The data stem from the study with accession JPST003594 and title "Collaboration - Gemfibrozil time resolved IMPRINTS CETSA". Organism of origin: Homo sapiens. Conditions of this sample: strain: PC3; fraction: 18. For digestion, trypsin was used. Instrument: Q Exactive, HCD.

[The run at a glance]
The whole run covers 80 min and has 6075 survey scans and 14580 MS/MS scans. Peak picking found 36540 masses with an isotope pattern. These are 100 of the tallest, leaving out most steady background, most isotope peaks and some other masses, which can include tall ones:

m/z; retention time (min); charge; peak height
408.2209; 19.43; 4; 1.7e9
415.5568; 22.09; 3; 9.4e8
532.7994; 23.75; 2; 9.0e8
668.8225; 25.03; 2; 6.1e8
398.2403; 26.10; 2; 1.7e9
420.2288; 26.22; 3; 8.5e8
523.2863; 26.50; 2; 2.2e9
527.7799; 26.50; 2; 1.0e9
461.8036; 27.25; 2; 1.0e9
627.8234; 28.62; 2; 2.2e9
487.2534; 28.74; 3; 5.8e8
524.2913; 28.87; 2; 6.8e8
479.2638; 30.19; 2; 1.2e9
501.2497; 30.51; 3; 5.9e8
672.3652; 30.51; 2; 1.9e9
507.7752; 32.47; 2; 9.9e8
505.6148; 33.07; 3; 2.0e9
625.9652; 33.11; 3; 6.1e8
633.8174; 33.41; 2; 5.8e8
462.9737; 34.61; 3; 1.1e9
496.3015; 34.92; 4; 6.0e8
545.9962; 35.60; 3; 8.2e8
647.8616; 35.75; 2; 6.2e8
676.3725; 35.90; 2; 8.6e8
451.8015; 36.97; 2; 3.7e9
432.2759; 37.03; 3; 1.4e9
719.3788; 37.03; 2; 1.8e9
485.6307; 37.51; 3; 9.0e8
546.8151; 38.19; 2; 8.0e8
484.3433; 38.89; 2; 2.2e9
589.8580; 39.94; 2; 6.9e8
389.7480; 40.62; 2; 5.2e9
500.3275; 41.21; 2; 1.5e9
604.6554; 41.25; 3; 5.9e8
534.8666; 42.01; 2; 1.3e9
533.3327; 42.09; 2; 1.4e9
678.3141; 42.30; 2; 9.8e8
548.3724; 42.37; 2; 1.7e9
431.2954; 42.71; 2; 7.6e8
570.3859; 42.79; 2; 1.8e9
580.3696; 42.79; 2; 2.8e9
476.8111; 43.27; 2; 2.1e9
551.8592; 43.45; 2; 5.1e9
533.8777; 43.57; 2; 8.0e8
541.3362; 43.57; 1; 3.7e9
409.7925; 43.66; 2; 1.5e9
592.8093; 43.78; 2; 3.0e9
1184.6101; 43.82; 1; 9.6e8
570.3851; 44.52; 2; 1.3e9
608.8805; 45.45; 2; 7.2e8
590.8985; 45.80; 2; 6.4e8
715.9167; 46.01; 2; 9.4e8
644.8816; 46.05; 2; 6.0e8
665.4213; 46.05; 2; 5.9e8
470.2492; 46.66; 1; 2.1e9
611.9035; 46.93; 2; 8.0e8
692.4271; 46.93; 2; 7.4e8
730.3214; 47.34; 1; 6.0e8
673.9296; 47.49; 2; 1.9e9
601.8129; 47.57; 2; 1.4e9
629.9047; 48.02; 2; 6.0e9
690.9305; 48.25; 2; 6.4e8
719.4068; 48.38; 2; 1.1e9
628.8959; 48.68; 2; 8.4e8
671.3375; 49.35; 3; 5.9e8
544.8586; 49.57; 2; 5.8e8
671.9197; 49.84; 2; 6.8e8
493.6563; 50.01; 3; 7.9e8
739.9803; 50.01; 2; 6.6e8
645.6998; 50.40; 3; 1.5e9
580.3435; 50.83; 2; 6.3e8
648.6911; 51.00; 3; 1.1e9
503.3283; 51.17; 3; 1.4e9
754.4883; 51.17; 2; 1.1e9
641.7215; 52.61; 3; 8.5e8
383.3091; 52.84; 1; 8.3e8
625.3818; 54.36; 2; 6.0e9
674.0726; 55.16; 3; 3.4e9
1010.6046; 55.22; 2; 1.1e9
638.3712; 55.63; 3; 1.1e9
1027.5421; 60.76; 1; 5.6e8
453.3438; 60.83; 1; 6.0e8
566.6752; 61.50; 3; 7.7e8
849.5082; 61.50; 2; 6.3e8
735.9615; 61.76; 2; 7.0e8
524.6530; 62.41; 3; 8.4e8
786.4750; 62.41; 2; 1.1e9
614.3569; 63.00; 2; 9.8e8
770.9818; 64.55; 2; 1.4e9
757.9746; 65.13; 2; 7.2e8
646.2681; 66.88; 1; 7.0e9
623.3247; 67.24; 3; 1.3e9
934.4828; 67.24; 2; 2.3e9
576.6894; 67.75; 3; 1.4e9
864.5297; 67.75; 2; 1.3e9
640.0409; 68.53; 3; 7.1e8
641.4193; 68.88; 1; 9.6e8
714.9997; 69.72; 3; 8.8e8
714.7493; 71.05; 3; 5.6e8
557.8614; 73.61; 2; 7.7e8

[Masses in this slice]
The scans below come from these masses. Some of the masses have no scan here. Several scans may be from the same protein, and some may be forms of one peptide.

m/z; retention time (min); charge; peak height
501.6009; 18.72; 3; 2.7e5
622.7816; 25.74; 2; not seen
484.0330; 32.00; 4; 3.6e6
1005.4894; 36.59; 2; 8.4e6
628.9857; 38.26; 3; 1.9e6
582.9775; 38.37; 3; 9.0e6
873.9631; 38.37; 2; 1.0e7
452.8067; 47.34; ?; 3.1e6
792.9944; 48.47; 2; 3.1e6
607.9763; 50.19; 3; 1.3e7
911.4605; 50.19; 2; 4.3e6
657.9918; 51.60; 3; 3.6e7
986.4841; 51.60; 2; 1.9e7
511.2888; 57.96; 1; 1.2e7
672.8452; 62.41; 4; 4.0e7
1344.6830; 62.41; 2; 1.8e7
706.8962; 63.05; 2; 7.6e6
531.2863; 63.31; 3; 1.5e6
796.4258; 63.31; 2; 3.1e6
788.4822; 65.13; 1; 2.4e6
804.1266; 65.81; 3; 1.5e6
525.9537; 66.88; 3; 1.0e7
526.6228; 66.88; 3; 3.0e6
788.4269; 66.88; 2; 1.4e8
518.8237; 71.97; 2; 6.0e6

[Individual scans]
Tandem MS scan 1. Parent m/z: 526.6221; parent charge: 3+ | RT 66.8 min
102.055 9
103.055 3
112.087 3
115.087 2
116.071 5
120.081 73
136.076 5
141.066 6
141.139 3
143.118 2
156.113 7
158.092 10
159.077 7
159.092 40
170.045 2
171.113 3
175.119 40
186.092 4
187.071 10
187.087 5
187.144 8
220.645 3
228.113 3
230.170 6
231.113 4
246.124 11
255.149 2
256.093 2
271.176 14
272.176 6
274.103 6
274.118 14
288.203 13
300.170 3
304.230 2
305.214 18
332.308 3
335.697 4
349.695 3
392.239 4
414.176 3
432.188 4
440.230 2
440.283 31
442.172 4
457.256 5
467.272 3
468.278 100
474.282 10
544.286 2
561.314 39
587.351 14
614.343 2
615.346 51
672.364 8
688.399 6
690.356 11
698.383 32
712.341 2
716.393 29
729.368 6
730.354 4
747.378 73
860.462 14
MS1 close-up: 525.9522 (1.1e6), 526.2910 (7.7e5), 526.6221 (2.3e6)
Annotation: y1 +R (175.12), y2 +L (288.20), y3 +W (474.28), y4 +S (561.31), y5 +E (690.36), y6 +G (747.38), y7 +L (860.46), b1 +[TMTpro]-Y (468.28), b2 +F (615.35), b3 +T (716.39), y1-NH3 (158.09), y2-NH3 (271.18), y3-NH3 (457.26), y4-NH3 (544.29), y6-H2O (729.37), y6-NH3 (730.35), b3-H2O (698.38), a1 (440.28), a2 (587.35), a3 (688.40), int. LG-CO (143.12), int. GE-CO (159.08), int. LG (171.11), int. GE (187.07), int. SW-CO (246.12), int. GES-H2O (256.09), int. WL-CO (272.18), int. GES (274.10), int. SW (274.12), int. WL (300.17), Imm-E (102.06), Imm-R-NH3 (112.09), Imm-F (120.08), Imm-Y (136.08), Imm-W (159.09), tag ion (305.21)
Possible identities: {"[TMTpro]-YFTLGESWLR picked at isotope +2": 0.99}
From: Prostate-associated microseminoprotein (MSMP, Q1L6U9)

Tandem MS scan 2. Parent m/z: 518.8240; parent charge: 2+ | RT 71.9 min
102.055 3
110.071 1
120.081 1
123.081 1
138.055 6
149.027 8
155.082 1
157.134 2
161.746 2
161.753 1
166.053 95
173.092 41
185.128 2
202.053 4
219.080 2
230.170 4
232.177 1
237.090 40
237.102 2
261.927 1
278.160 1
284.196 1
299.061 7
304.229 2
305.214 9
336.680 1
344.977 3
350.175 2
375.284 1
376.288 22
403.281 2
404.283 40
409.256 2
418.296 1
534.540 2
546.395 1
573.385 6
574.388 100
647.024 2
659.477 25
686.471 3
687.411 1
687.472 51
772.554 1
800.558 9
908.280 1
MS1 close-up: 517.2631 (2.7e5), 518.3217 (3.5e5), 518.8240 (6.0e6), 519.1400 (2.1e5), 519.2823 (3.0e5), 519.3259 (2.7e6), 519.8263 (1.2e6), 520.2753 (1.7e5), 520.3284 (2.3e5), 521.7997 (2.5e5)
Annotation: y1 +M[Oxidation] (166.05), y2 +A (237.09), y3 +L (350.18), b1 +[TMTpro]-V (404.28), b3 +LG (574.39), b4 +I (687.47), b5 +L (800.56), y1-CH4SO (102.06), y2-CH4SO (173.09), y2-H2O (219.08), a1 (376.29), a3 (546.40), a4 (659.48), int. LA-CO (157.13), int. LA (185.13), int. LGI (284.20), tag ion (305.21)
Possible identities: {"[TMTpro]-VLGILAM[Oxidation]": 0.95}
From: Inorganic pyrophosphatase (PPA1, Q15181)

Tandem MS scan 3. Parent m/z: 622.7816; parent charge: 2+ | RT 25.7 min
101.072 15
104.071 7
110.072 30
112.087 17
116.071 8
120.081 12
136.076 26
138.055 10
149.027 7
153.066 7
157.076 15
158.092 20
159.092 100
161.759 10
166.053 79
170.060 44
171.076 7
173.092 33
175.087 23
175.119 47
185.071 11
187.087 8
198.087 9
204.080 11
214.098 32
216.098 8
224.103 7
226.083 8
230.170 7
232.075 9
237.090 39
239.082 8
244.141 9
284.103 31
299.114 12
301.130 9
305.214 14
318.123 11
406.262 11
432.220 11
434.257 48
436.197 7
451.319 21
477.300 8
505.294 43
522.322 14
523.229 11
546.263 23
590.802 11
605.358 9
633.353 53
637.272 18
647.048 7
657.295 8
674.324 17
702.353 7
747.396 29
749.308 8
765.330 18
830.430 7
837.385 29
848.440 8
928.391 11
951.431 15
Annotation: y1 +M[Oxidation] (166.05), y2 +A (237.09), b1 +[TMTpro]-E (434.26), b2 +A (505.29), b3 +Q (633.35), b4 +N (747.40), b5 +T (848.44), y2-CH4SO (173.09), b5-H2O (830.43), a1 (406.26), a2 (477.30), a3 (605.36), Imm-Q (101.07), tag ion (305.21)
Possible identities: {"[TMTpro]-EAQNTC[Carbamidomethyl]AM[Oxidation]": 0.99}
From: Dihydrolipoyllysine-residue succinyltransferase component of 2-oxoglutarate dehydrogenase complex, mitochondrial (DLST, P36957)

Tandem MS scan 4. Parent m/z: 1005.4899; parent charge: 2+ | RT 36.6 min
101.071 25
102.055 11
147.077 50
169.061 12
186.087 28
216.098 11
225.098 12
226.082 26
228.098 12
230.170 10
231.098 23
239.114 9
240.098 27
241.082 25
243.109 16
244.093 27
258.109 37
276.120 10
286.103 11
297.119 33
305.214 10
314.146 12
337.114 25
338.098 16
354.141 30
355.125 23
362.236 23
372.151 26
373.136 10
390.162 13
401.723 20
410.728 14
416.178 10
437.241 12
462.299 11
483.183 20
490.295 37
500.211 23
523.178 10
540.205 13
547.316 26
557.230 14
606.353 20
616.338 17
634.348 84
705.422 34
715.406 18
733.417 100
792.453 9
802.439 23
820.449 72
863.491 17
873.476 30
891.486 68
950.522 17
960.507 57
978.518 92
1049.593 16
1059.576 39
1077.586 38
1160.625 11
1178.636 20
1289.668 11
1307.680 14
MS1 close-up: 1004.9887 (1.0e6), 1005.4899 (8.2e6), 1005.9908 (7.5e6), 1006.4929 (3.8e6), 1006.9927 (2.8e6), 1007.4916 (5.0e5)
Annotation: y1 +Q (147.08), y2 +E (276.12), y3 +N (390.16), b1 +[TMTpro]-G (362.24), b2 +Q (490.30), b3 +G (547.32), b4 +S (634.35), b5 +V (733.42), b6 +S (820.45), b7 +A (891.49), b8 +S (978.52), b9 +V (1077.59), b10 +T (1178.64), b11 +E (1307.68), y2-H2O (258.11), y3-H2O (372.15), y3-NH3 (373.14), y4-H2O (500.21), b4-H2O (616.34), b5-H2O (715.41), b6-H2O (802.44), b7-H2O (873.48), b8-H2O (960.51), b9-H2O (1059.58), b10-H2O (1160.63), b11-H2O (1289.67), a2 (462.30), a4 (606.35), a5 (705.42), a6 (792.45), a7 (863.49), a8 (950.52), a9 (1049.59), int. QG (186.09), int. NE-CO (216.10), int. NE-H2O (226.08), int. TE (231.10), int. QN (243.11), int. NE (244.09), int. GQQ (314.15), int. TEGQ (416.18), Imm-Q (101.07), Imm-E (102.06), tag ion (305.21)
Possible identities: {"[TMTpro]-GQGSVSASVTEGQQNEQ": 0.99}
From: Protein SEC13 homolog (SEC13, P55735)

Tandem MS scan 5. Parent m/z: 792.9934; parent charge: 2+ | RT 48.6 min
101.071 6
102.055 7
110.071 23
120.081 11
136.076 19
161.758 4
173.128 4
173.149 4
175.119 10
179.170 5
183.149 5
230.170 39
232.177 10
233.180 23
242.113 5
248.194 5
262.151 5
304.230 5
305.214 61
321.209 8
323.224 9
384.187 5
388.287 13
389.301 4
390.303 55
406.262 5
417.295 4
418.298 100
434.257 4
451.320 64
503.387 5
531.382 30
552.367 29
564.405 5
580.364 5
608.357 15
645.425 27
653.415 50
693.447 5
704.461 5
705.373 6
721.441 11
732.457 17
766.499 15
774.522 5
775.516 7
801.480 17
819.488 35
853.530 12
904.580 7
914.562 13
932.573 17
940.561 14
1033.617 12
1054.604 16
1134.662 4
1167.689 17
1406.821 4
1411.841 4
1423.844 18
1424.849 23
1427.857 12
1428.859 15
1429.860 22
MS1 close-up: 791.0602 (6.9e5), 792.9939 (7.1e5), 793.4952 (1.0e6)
Annotation: y1 +K[TMTpro] (451.32), y2 +T (552.37), y3 +T (653.42), y4 +I (766.50), y5 +S (853.53), y6 +S (940.56), y7 +N (1054.60), y8 +I (1167.69), b1 +[TMTpro]-I (418.30), b2 +I (531.38), b3 +N (645.43), b4 +S (732.46), b5 +S (819.49), b6 +I (932.57), b7 +T (1033.62), b8 +T (1134.66), b5-H2O (801.48), b6-H2O (914.56), a1 (390.30), a2 (503.39), a4 (704.46), a6 (904.58), tag ion (305.21)
Possible identities: {"[TMTpro]-IINSSITTK[TMTpro]": 0.99}
From: T-complex protein 1 subunit gamma (CCT3, P49368)

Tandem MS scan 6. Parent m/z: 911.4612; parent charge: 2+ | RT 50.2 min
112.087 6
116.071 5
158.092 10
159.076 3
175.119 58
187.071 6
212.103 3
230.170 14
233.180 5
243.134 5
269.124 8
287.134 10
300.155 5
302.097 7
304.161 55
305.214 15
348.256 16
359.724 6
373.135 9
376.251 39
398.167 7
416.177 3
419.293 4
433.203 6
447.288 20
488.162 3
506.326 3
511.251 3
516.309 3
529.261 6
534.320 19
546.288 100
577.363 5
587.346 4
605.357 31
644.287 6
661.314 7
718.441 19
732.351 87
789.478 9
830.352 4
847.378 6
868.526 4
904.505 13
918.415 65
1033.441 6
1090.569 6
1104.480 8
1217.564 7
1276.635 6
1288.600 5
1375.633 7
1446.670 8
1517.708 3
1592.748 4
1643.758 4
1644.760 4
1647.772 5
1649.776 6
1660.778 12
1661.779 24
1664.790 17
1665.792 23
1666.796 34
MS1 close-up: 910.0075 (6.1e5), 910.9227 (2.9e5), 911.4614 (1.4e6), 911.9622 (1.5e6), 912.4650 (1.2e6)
Annotation: y1 +R (175.12), y2 +E (304.16), y3 +E (433.20), y4 +L (546.29), y5 +D (661.31), y6 +A (732.35), y7 +D (847.38), y8 +A (918.42), y9 +D (1033.44), y10 +A (1104.48), y11 +L (1217.56), y12 +A (1288.60), y13 +S (1375.63), y14 +A (1446.67), b1 +[TMTpro]-A (376.25), b2 +A (447.29), b3 +S (534.32), b4 +A (605.36), b5 +L (718.44), b6 +A (789.48), b7 +D (904.51), b9 +AD (1090.57), b11 +AD (1276.64), y1-NH3 (158.09), y2-NH3 (287.13), y3-NH3 (416.18), y4-NH3 (529.26), y5-NH3 (644.29), y7-NH3 (830.35), b3-H2O (516.31), b4-H2O (587.35), a1 (348.26), a2 (419.29), a3 (506.33), a4 (577.36), int. AS (159.08), int. AD (187.07), int. LE (243.13), int. LAD (300.16), int. DAD (302.10), int. ADAD (373.14), Imm-R-NH3 (112.09), tag ion (305.21)
Possible identities: {"[TMTpro]-AASALADADADLEER": 0.99}
From: Charged multivesicular body protein 2a (CHMP2A, O43633)

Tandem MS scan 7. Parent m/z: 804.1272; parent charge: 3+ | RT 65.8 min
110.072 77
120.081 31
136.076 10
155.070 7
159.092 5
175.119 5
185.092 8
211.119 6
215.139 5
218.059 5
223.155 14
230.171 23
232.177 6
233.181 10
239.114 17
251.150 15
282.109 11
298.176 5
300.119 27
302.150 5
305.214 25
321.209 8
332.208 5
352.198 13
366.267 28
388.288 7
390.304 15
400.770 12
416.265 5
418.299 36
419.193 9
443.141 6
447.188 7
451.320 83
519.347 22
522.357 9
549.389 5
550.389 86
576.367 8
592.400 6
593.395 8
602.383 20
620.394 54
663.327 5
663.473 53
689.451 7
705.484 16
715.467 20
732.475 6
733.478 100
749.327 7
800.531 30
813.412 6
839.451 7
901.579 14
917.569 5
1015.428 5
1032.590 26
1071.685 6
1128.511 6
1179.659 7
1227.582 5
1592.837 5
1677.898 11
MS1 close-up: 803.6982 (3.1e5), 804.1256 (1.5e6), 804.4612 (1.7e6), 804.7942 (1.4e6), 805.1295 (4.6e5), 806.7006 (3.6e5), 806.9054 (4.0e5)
Annotation: y1 +K[TMTpro] (451.32), y2 +V (550.39), y3 +L (663.47), y4 +H (800.53), y4++ (400.77), y5 +T (901.58), y7 +GL (1071.69), y12 (1677.90), y12++ (839.45), b1 +[TMTpro]-L (418.30), b2 +T (519.35), b3 +T (620.39), b4 +L (733.48), b6 +PS (917.57), b7 +D (1032.59), b8 +F (1179.66), b3-H2O (602.38), b4-H2O (715.47), b12-H2O (1592.84), a1 (390.30), a3 (592.40), a4 (705.48), int. PS (185.09), int. TH-CO (211.12), int. TL (215.14), int. C[Carbamidomethyl]G (218.06), int. HL-CO (223.16), int. TH (239.11), int. HL (251.15), int. PSD-H2O (282.11), int. LPS (298.18), int. PSD (300.12), int. LTH (352.20), int. PSDF (447.19), Imm-H (110.07), Imm-F (120.08), tag ion (305.21)
Possible identities: {"[TMTpro]-LTTLPSDFC[Carbamidomethyl]GLTHLVK[TMTpro]": 0.99}
From: Leucine-rich repeat-containing protein 59 (LRRC59, Q96AG4)

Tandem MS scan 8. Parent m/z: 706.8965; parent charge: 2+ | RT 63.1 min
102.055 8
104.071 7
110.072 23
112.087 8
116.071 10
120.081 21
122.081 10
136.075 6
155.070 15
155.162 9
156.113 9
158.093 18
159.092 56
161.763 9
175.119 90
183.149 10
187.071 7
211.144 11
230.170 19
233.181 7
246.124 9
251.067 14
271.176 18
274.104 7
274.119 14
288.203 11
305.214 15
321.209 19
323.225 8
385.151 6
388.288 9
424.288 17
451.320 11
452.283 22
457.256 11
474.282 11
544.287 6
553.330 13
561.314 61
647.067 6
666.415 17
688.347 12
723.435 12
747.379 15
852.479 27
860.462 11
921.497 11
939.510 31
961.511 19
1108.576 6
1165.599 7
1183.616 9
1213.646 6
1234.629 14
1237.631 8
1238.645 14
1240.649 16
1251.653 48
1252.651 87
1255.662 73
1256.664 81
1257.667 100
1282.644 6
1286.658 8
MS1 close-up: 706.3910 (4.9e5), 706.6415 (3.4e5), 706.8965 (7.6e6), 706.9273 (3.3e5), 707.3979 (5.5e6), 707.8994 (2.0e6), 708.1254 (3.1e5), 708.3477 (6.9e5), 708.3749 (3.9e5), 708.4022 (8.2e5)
Annotation: y1 +R (175.12), y2 +L (288.20), y3 +W (474.28), y4 +S (561.31), y6 +GE (747.38), y7 +L (860.46), y8 +T (961.51), b1 +[TMTpro]-F (452.28), b2 +T (553.33), b3 +L (666.42), b4 +G (723.44), b5 +E (852.48), b6 +S (939.51), y1-NH3 (158.09), y2-NH3 (271.18), y3-NH3 (457.26), y4-NH3 (544.29), b6-H2O (921.50), a1 (424.29), int. GES (274.10), Imm-E (102.06), Imm-R-NH3 (112.09), Imm-F (120.08), Imm-W (159.09), tag ion (305.21)
Possible identities: {"[TMTpro]-FTLGESWLR": 0.99}
From: Prostate-associated microseminoprotein (MSMP, Q1L6U9)

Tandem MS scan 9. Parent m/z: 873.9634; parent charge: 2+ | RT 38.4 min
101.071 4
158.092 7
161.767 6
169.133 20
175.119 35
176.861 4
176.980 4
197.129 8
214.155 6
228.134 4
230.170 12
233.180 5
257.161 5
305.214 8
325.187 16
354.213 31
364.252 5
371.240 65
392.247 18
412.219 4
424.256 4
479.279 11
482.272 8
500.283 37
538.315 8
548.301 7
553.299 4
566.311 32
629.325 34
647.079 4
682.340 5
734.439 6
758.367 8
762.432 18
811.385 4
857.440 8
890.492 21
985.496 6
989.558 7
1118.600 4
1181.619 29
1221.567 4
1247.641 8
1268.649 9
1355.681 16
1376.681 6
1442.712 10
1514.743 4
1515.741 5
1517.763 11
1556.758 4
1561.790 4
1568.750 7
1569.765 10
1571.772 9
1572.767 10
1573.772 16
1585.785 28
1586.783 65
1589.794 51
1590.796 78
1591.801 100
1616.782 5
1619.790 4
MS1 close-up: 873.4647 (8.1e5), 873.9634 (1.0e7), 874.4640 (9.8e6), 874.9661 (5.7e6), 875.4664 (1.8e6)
Annotation: y1 +R (175.12), y3 +PV (371.24), y4 +E (500.28), y5 +E (629.33), y6 +E (758.37), y7 +V (857.44), y8 +Q (985.50), y10 +PV (1181.62), y11 +S (1268.65), y12 +S (1355.68), b1 +[TMTpro]-S (392.25), b2 +S (479.28), b3 +S (566.31), b5 +PV (762.43), b6 +Q (890.49), b7 +V (989.56), b8 +E (1118.60), b9 +E (1247.64), b10 +E (1376.68), y1-NH3 (158.09), y2-NH3 (257.16), y3-NH3 (354.21), y4-H2O (482.27), b3-H2O (548.30), a1 (364.25), a3 (538.32), a5 (734.44), int. PV-CO (169.13), int. PV (197.13), int. VQ (228.13), int. PVQ (325.19), int. SPVQ (412.22), int. PVQV (424.26), int. PVQVE (553.30), int. PVQVEE (682.34), Imm-Q (101.07), tag ion (305.21)
Possible identities: {"[TMTpro]-SSSPVQVEEEPVR": 0.99}
From: Phosphatase and actin regulator 4 (PHACTR4, Q8IZ21)

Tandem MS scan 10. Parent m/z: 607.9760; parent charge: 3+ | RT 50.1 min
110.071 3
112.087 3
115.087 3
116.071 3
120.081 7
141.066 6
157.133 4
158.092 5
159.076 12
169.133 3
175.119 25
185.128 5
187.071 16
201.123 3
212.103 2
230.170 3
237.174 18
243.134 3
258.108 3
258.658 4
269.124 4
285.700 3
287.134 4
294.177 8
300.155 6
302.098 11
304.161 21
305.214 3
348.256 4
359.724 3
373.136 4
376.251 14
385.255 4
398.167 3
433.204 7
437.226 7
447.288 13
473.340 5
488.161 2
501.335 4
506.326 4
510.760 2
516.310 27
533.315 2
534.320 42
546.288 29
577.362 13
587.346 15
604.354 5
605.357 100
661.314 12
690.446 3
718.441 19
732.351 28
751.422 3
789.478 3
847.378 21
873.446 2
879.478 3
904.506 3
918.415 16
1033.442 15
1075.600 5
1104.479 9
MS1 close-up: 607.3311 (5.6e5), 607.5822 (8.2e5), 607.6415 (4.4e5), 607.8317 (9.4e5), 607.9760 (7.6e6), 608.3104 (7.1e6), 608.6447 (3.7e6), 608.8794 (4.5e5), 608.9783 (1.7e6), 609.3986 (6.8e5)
The same neutral mass as scan 6, in a different charge state and at about the same time. Recurring here: scan 6's y3, y4, y5, y6, y7, y8, y9 and y10.
Annotation: y1 +R (175.12), y2 +E (304.16), y3 +E (433.20), y4 +L (546.29), y5 +D (661.31), y6 +A (732.35), y7 +D (847.38), y8 +A (918.42), y9 +D (1033.44), y10 +A (1104.48), b1 +[TMTpro]-A (376.25), b2 +A (447.29), b3 +S (534.32), b4 +A (605.36), b5 +L (718.44), b6 +A (789.48), b7 +D (904.51), y1-NH3 (158.09), y2-NH3 (287.13), b3-H2O (516.31), b4-H2O (587.35), a1 (348.26), a3 (506.33), a4 (577.36), a5 (690.45), int. AS-H2O (141.07), int. AL-CO (157.13), int. AS (159.08), int. AL (185.13), int. AD (187.07), int. LE (243.13), int. ADA (258.11), int. LAD (300.16), int. DAD (302.10), int. ADAD (373.14), Imm-R-NH3 (112.09), tag ion (305.21)
Possible identities: {"[TMTpro]-AASALADADADLEER": 0.99}
From: Charged multivesicular body protein 2a (CHMP2A, O43633)

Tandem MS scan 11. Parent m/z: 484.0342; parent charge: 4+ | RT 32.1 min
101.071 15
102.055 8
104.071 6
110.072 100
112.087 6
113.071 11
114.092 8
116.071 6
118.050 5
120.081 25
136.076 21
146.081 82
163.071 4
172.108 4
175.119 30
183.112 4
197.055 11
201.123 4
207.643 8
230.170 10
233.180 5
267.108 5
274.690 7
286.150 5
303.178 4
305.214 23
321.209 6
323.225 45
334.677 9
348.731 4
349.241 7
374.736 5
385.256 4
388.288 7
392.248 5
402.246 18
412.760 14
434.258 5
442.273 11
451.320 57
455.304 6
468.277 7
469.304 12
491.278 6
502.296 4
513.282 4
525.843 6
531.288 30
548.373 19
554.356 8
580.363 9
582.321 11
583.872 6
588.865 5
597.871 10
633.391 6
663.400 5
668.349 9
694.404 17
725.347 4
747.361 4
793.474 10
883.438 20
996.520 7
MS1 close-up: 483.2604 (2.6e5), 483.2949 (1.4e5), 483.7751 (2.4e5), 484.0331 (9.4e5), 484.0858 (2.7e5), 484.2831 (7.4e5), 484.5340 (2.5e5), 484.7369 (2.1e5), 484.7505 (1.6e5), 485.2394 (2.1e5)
Annotation: none
Possible identities: no peptide assigned

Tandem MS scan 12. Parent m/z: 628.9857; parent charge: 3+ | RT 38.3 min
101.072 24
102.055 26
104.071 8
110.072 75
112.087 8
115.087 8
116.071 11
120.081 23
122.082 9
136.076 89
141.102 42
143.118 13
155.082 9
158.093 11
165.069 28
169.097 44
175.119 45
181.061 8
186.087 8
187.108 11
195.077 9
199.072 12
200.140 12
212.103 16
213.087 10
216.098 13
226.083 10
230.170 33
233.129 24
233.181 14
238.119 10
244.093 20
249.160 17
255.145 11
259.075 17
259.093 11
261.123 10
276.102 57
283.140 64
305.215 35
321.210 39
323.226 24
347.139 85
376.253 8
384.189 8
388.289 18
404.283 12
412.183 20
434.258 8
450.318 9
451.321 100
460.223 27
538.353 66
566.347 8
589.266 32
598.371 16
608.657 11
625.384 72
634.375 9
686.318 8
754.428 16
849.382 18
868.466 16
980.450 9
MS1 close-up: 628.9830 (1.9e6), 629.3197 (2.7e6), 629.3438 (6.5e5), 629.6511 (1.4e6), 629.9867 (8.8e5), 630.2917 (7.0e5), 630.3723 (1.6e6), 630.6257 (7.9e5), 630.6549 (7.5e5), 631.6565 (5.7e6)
Annotation: y1 +K[TMTpro] (451.32), y2 +S (538.35), y3 +S (625.38), y4 +E (754.43), y5 +N (868.47), b2 +M[Oxidation]Q (276.10), b3 +A (347.14), b4 +L (460.22), b5 +E (589.27), b6 +P (686.32), b7 +Y (849.38), b2-CH4SO (212.10), b2-NH3 (259.08), b3-CH4SO (283.14), int. PANE (412.18), Imm-Q (101.07), Imm-E (102.06), Imm-Y (136.08), tag ion (305.22)
Possible identities: {"M[Oxidation]QALEPYPANESSK[TMTpro]": 0.90}
From: mRNA cap guanine-N(7) methyltransferase (RNMT, O43148)

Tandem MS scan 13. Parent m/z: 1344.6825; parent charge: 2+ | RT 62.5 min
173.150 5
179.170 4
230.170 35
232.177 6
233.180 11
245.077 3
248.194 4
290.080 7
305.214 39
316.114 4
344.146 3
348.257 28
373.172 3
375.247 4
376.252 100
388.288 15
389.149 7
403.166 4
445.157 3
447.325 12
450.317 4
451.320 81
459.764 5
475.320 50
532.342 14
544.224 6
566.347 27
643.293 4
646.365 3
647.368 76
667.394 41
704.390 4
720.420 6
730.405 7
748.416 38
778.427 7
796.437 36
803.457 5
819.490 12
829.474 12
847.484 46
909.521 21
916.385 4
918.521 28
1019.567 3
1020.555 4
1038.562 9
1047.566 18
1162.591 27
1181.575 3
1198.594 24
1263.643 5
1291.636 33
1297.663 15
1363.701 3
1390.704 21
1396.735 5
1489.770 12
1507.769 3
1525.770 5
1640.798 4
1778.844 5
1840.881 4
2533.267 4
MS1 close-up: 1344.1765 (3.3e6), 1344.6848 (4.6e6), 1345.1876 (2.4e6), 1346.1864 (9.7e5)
Annotation: y1 +K[TMTpro] (451.32), y2 +D (566.35), y3 +T (667.39), y4 +E (796.44), y5 +I (909.52), y6 +E (1038.56), y7 +C[Carbamidomethyl] (1198.59), y8 +V (1297.66), y9 +V (1396.74), y10 +E (1525.77), y11 +D (1640.80), y13 +AE (1840.88), b1 +[TMTpro]-A (376.25), b2 +V (475.32), b3 +G (532.34), b4 +D (647.37), b5 +T (748.42), b6 +V (847.48), b7 +A (918.52), b8 +E (1047.57), b9 +D (1162.59), b10 +E (1291.64), b11 +V (1390.70), b12 +V (1489.77), b14 +C[Carbamidomethyl]E (1778.84), y4-H2O (778.43), y6-H2O (1020.56), y7-NH3 (1181.58), y10-H2O (1507.77), b5-H2O (730.41), b6-H2O (829.47), a1 (348.26), a2 (447.33), a5 (720.42), a6 (819.49), a8 (1019.57), a10 (1263.64), int. ED (245.08), int. C[Carbamidomethyl]E (290.08), int. AED (316.11), int. DEV (344.15), int. VGDT (373.17), int. VC[Carbamidomethyl]E (389.15), int. C[Carbamidomethyl]EI (403.17), int. AEDE (445.16), tag ion (305.21)
Possible identities: {"[TMTpro]-AVGDTVAEDEVVC[Carbamidomethyl]EIETDK[TMTpro] picked at isotope +1": 0.99}
From: Dihydrolipoyllysine-residue succinyltransferase component of 2-oxoglutarate dehydrogenase complex, mitochondrial (DLST, P36957)

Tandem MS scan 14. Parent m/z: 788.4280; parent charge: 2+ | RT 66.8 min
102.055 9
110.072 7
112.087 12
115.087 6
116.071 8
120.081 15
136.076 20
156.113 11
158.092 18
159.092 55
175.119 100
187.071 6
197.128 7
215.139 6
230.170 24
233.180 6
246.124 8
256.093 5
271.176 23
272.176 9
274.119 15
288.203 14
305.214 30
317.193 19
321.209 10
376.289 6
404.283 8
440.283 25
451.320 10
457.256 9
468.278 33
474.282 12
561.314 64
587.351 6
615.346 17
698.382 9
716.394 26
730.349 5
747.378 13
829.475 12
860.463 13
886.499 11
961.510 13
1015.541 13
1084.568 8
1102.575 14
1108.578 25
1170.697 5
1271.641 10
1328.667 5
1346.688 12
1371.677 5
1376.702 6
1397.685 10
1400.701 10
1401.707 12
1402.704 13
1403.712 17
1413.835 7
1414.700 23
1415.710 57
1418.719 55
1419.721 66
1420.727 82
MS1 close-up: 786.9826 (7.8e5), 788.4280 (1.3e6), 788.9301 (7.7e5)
Compared with scan 8, the neutral mass is about 163.06 Da heavier. Recurring here: scan 8's y1, y2, y3, y4, y6, y7 and y8. Moved by the same mass: scan 8's b1 to 615.35 (b2 here), b2 to 716.39 (b3 here), b3 to 829.48 (b4 here), b4 to 886.50 (b5 here), b5 to 1015.54 (b6 here).
Annotation: y1 +R (175.12), y2 +L (288.20), y3 +W (474.28), y4 +S (561.31), y6 +GE (747.38), y7 +L (860.46), y8 +T (961.51), y9 +F (1108.58), b1 +[TMTpro]-Y (468.28), b2 +F (615.35), b3 +T (716.39), b4 +L (829.48), b5 +G (886.50), b6 +E (1015.54), b7 +S (1102.58), y1-NH3 (158.09), y2-NH3 (271.18), y3-NH3 (457.26), y6-NH3 (730.35), b3-H2O (698.38), b7-H2O (1084.57), a1 (440.28), a2 (587.35), int. GE (187.07), int. TL-H2O (197.13), int. TL (215.14), int. SW-CO (246.12), int. SW (274.12), Imm-E (102.06), Imm-R-NH3 (112.09), Imm-F (120.08), Imm-Y (136.08), Imm-W (159.09), tag ion (305.21)
Possible identities: {"[TMTpro]-YFTLGESWLR": 0.99}
From: Prostate-associated microseminoprotein (MSMP, Q1L6U9)

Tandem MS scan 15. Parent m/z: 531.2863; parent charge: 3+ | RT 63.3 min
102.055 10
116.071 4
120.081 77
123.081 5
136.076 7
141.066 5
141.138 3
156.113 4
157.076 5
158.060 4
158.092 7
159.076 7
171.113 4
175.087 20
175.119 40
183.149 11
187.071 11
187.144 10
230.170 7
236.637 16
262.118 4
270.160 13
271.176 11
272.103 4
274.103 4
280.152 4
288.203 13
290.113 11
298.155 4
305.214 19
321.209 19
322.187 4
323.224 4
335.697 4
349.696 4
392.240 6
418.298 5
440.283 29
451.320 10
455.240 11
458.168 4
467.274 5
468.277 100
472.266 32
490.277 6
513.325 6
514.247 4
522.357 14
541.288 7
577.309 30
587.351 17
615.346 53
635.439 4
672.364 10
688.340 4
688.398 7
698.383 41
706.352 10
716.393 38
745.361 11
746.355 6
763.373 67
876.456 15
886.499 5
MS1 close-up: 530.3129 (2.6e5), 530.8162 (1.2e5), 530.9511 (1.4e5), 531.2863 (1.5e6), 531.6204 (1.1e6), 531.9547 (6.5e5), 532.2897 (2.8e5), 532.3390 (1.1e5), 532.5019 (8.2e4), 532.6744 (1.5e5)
Against scan 14, the neutral mass is about 16.00 Da heavier. Shared peaks include that scan's b1, b2, b3, b5, y1 and y2. Moved by the same mass: scan 14's y3 to 490.28, y4 to 577.31, y6 to 763.37, y7 to 876.46.
Annotation: y1 +R (175.12), y2 +L (288.20), y3 +W[Oxidation] (490.28), y4 +S (577.31), y5 +E (706.35), y6 +G (763.37), y7 +L (876.46), b1 +[TMTpro]-Y (468.28), b2 +F (615.35), b3 +T (716.39), b5 +LG (886.50), y1-NH3 (158.09), y2-NH3 (271.18), y3-H2O (472.27), y4-H2O++ (280.15), y5-H2O (688.34), y6-H2O (745.36), b3-H2O (698.38), a1 (440.28), a2 (587.35), a3 (688.40), int. GE-CO (159.08), int. LG (171.11), int. GE (187.07), int. SW[Oxidation]-CO (262.12), int. SW[Oxidation]-H2O (272.10), int. GES (274.10), int. SW[Oxidation] (290.11), Imm-E (102.06), Imm-F (120.08), Imm-Y (136.08), tag ion (305.21)
Possible identities: {"[TMTpro]-YFTLGESW[Oxidation]LR": 0.90}
From: Prostate-associated microseminoprotein (MSMP, Q1L6U9)

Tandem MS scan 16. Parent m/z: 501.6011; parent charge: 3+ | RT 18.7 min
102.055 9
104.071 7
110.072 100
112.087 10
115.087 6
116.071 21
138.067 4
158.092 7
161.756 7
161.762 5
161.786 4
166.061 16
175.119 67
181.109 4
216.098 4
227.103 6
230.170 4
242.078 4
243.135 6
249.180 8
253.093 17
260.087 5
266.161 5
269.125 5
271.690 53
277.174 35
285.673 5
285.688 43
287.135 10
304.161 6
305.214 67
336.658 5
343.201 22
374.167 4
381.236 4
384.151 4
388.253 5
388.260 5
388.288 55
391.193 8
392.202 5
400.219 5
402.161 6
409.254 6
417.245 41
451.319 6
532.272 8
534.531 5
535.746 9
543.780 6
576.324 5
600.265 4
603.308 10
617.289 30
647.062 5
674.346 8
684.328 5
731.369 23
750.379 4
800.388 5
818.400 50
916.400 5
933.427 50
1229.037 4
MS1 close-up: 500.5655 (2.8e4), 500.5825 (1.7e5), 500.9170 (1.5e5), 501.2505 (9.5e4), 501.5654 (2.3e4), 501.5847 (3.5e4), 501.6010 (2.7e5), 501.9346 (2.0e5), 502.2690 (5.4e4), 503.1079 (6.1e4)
Annotation: y1 +R (175.12), y2 +E (304.16), y3 +L (417.25), y4 +D (532.27), y5 +A (603.31), y6 +A (674.35), y7 +G (731.37), y8 +S (818.40), y9 +D (933.43), y10++ +H (535.75), b2++ +[TMTpro]-KH (285.69), b3++ +D (343.20), b8++ (543.78), y1-NH3 (158.09), y2-NH3 (287.14), y3-NH3 (400.22), y8-H2O (800.39), y9-NH3 (916.40), b2-NH3++ (277.17), int. SGA (216.10), int. DSG-H2O (242.08), int. LE (243.14), int. HD (253.09), int. DSG (260.09), Imm-E (102.06), Imm-H (110.07), Imm-R-NH3 (112.09), tag ion (305.21)
Possible identities: {"[TMTpro]-KHDSGAADLER": 0.95, "K[TMTpro]HDSGAADLER": 0.05}
The peaks do not settle the modification site.
From: Huntingtin-interacting protein K (HYPK, Q9NX55)

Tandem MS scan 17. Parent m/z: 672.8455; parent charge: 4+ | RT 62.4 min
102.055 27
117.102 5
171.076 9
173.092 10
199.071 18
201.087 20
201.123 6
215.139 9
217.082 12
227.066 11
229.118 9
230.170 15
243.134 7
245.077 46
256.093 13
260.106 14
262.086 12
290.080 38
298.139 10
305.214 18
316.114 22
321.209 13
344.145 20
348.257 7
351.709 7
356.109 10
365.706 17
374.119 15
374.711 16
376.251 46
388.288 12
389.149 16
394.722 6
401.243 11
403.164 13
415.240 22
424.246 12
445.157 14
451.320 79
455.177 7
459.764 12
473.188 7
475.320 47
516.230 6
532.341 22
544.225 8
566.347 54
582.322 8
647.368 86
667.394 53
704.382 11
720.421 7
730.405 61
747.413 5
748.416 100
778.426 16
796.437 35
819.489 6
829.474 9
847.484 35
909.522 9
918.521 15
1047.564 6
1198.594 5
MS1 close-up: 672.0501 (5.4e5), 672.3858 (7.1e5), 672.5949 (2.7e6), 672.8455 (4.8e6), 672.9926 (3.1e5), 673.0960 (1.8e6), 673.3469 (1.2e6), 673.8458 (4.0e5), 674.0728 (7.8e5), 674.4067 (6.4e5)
Annotation: y1 +K[TMTpro] (451.32), y2 +D (566.35), y3 +T (667.39), y4 +E (796.44), y5 +I (909.52), y7 +C[Carbamidomethyl]E (1198.59), b1 +[TMTpro]-A (376.25), b2 +V (475.32), b3 +G (532.34), b4 +D (647.37), b5 +T (748.42), b6 +V (847.48), b7 +A (918.52), b8 +E (1047.56), y4-H2O (778.43), b5-H2O (730.41), b6-H2O (829.47), a1 (348.26), a5 (720.42), a6 (819.49), int. AE-CO (173.09), int. DT-H2O (199.07), int. AE (201.09), int. TV (201.12), int. EI-CO (215.14), int. DT (217.08), int. ED-H2O (227.07), int. EV (229.12), int. EI (243.13), int. ED (245.08), int. VC[Carbamidomethyl] (260.11), int. C[Carbamidomethyl]E-CO (262.09), int. C[Carbamidomethyl]E (290.08), int. AED (316.11), int. DEV (344.15), int. EDE-H2O (356.11), int. EDE (374.12), int. VC[Carbamidomethyl]E (389.15), int. C[Carbamidomethyl]EI (403.16), int. AEDE (445.16), int. EDEV (473.19), Imm-E (102.06), tag ion (305.21)
Possible identities: {"[TMTpro]-AVGDTVAEDEVVC[Carbamidomethyl]EIETDK[TMTpro] picked at isotope +1": 0.99}
From: Dihydrolipoyllysine-residue succinyltransferase component of 2-oxoglutarate dehydrogenase complex, mitochondrial (DLST, P36957)

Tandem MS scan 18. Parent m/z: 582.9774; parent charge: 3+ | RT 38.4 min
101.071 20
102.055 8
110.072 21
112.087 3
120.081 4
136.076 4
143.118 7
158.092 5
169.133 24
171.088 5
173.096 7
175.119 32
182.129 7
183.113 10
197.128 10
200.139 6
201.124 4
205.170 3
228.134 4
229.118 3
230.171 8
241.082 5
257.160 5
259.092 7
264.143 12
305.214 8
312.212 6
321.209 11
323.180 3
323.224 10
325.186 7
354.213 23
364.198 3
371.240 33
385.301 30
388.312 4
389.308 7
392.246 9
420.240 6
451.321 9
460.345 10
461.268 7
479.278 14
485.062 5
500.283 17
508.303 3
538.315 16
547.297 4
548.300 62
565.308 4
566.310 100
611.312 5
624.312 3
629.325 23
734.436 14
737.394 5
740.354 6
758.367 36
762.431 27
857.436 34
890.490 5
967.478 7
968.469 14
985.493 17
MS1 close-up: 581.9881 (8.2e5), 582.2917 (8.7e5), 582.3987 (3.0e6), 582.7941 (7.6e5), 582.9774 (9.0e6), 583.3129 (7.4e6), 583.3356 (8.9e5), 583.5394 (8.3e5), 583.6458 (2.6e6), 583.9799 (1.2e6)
The same neutral mass as scan 9, in a different charge state and at about the same time. The peaks in common include scan 9's b6, y1, y3, y4, y5, y6, y7 and y8.
Annotation: y1 +R (175.12), y3 +PV (371.24), y4 +E (500.28), y5 +E (629.33), y6 +E (758.37), y7 +V (857.44), y8 +Q (985.49), b1 +[TMTpro]-S (392.25), b2 +S (479.28), b3 +S (566.31), b5 +PV (762.43), b6 +Q (890.49), y1-NH3 (158.09), y2-NH3 (257.16), y3-NH3 (354.21), y5-H2O (611.31), y6-H2O (740.35), y8-H2O (967.48), y8-NH3 (968.47), b2-H2O (461.27), b3-H2O (548.30), a3 (538.32), a5 (734.44), int. PV-CO (169.13), int. PV (197.13), int. VQ-CO (200.14), int. VE-CO (201.12), int. VQ (228.13), int. VE (229.12), int. EE-H2O (241.08), int. EE (259.09), int. PVQ (325.19), Imm-Q (101.07), Imm-E (102.06), Imm-R-NH3 (112.09), tag ion (305.21)
Possible identities: {"[TMTpro]-SSSPVQVEEEPVR": 0.99}
From: Phosphatase and actin regulator 4 (PHACTR4, Q8IZ21)

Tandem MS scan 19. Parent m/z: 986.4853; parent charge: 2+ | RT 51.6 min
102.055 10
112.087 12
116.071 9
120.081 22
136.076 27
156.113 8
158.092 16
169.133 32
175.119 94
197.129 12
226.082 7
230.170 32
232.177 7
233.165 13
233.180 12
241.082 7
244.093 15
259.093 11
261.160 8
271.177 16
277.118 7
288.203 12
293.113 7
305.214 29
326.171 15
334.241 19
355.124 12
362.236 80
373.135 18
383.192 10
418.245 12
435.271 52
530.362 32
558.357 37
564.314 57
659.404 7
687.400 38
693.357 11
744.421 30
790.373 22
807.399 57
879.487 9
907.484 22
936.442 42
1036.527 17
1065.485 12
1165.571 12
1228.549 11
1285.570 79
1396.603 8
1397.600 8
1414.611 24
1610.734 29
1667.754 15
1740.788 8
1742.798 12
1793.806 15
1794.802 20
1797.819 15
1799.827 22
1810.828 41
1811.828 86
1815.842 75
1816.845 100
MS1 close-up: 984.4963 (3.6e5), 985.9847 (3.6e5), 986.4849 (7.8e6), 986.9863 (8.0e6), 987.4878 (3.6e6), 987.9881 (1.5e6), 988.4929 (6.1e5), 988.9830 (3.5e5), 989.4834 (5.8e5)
Annotation: y1 +R (175.12), y2 +L (288.20), y3 +F (435.27), y4 +E (564.31), y5 +E (693.36), y6 +N (807.40), y7 +E (936.44), y8 +E (1065.49), y9 +Y (1228.55), y10 +G (1285.57), y11 +E (1414.61), y13 +PV (1610.73), b1 +[TMTpro]-G (362.24), b3 +PV (558.36), b4 +E (687.40), b5 +G (744.42), b6 +Y (907.48), b7 +E (1036.53), b8 +E (1165.57), y1-NH3 (158.09), y2-NH3 (271.18), y3-NH3 (418.25), y6-NH3 (790.37), y11-H2O (1396.60), b12-NH3 (1667.75), a1 (334.24), a3 (530.36), a4 (659.40), a6 (879.49), int. PV-CO (169.13), int. PV (197.13), int. EN-H2O (226.08), int. FL-CO (233.17), int. EE-H2O (241.08), int. EN (244.09), int. EE (259.09), int. FL (261.16), int. EF (277.12), int. YE (293.11), int. PVE (326.17), int. EEN-H2O (355.12), int. EEN (373.14), int. PVEG (383.19), Imm-E (102.06), Imm-R-NH3 (112.09), Imm-F (120.08), Imm-Y (136.08), tag ion (305.21), y11-H2O 13C (1397.60)
Possible identities: {"[TMTpro]-GPVEGYEENEEFLR": 0.99}
From: Multifunctional methyltransferase subunit TRM112-like protein (TRMT112, Q9UI30)

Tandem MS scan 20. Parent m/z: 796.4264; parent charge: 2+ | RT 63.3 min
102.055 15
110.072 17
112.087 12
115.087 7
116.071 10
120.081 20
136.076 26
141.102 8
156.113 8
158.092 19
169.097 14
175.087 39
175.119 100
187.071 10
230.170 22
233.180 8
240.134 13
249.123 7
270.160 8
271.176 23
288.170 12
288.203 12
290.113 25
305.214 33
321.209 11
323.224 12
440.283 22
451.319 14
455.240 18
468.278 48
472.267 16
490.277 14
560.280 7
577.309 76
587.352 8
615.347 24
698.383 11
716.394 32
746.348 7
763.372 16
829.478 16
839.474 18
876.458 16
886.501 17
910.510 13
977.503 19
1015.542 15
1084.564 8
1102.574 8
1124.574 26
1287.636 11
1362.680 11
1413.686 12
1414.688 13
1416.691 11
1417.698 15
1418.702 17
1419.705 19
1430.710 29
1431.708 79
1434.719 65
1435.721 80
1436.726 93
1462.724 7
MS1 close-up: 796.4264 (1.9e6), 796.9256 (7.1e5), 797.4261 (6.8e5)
Same neutral mass as scan 15, in a different charge state and at about the same time. The peaks in common include that scan's b3, b5, y1, y2, y3, y4, y6 and y7.
Annotation: y1 +R (175.12), y2 +L (288.20), y3 +W[Oxidation] (490.28), y4 +S (577.31), y6 +GE (763.37), y7 +L (876.46), y8 +T (977.50), y9 +F (1124.57), b1 +[TMTpro]-Y (468.28), b2 +F (615.35), b3 +T (716.39), b4 +L (829.48), b5 +G (886.50), b6 +E (1015.54), b7 +S (1102.57), y1-NH3 (158.09), y2-NH3 (271.18), y3-H2O (472.27), y4-NH3 (560.28), y6-NH3 (746.35), b3-H2O (698.38), b7-H2O (1084.56), a1 (440.28), a2 (587.35), int. GE (187.07), int. FT (249.12), int. SW[Oxidation] (290.11), Imm-E (102.06), Imm-R-NH3 (112.09), Imm-F (120.08), Imm-Y (136.08), tag ion (305.21)
Possible identities: {"[TMTpro]-YFTLGESW[Oxidation]LR": 0.90}
From: Prostate-associated microseminoprotein (MSMP, Q1L6U9)

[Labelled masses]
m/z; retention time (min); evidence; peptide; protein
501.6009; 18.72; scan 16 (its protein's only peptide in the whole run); [TMTpro]-KHDSGAADLER (site uncertain); HYPK (rests on one peptide)
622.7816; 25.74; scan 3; [TMTpro]-EAQNTC[Carbamidomethyl]AM[Oxidation]; DLST
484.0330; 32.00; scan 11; unlabelled; -
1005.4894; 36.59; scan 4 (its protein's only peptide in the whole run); [TMTpro]-GQGSVSASVTEGQQNEQ; SEC13 (rests on one peptide)
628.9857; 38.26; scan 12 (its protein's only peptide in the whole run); M[Oxidation]QALEPYPANESSK[TMTpro]; RNMT (rests on one peptide)
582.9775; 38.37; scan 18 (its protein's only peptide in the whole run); [TMTpro]-SSSPVQVEEEPVR; PHACTR4 (rests on one peptide)
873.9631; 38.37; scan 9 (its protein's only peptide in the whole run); [TMTpro]-SSSPVQVEEEPVR; PHACTR4 (rests on one peptide)
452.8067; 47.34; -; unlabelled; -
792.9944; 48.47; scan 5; [TMTpro]-IINSSITTK[TMTpro]; CCT3
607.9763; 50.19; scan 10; [TMTpro]-AASALADADADLEER; CHMP2A
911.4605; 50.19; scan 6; [TMTpro]-AASALADADADLEER; CHMP2A
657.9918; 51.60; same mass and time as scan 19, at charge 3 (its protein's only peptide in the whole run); [TMTpro]-GPVEGYEENEEFLR; TRMT112 (rests on one peptide)
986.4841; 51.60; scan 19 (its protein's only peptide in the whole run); [TMTpro]-GPVEGYEENEEFLR; TRMT112 (rests on one peptide)
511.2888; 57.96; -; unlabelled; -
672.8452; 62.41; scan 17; [TMTpro]-AVGDTVAEDEVVC[Carbamidomethyl]EIETDK[TMTpro] picked at isotope +1; DLST
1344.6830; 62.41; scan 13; [TMTpro]-AVGDTVAEDEVVC[Carbamidomethyl]EIETDK[TMTpro] picked at isotope +1; DLST
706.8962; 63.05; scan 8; [TMTpro]-FTLGESWLR; MSMP
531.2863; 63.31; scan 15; [TMTpro]-YFTLGESW[Oxidation]LR; MSMP
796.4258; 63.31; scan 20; [TMTpro]-YFTLGESW[Oxidation]LR; MSMP
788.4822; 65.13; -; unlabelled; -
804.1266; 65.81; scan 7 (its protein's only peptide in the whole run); [TMTpro]-LTTLPSDFC[Carbamidomethyl]GLTHLVK[TMTpro]; LRRC59 (rests on one peptide)
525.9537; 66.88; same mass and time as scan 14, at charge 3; [TMTpro]-YFTLGESWLR; MSMP
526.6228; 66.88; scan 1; [TMTpro]-YFTLGESWLR picked at isotope +2; MSMP
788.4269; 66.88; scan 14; [TMTpro]-YFTLGESWLR; MSMP
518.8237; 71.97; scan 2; [TMTpro]-VLGILAM[Oxidation]; PPA1

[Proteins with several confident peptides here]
- Scans 1, 8, 14, 15 and 20: 2 peptides of Prostate-associated microseminoprotein (MSMP, Q1L6U9). These scans cover residues 52-61 of its 139 residues.
- Scans 3, 13 and 17: 2 peptides of Dihydrolipoyllysine-residue succinyltransferase component of 2-oxoglutarate dehydrogenase complex, mitochondrial (DLST, P36957). These scans cover residues 92-110 and 240-247 of its 453 residues.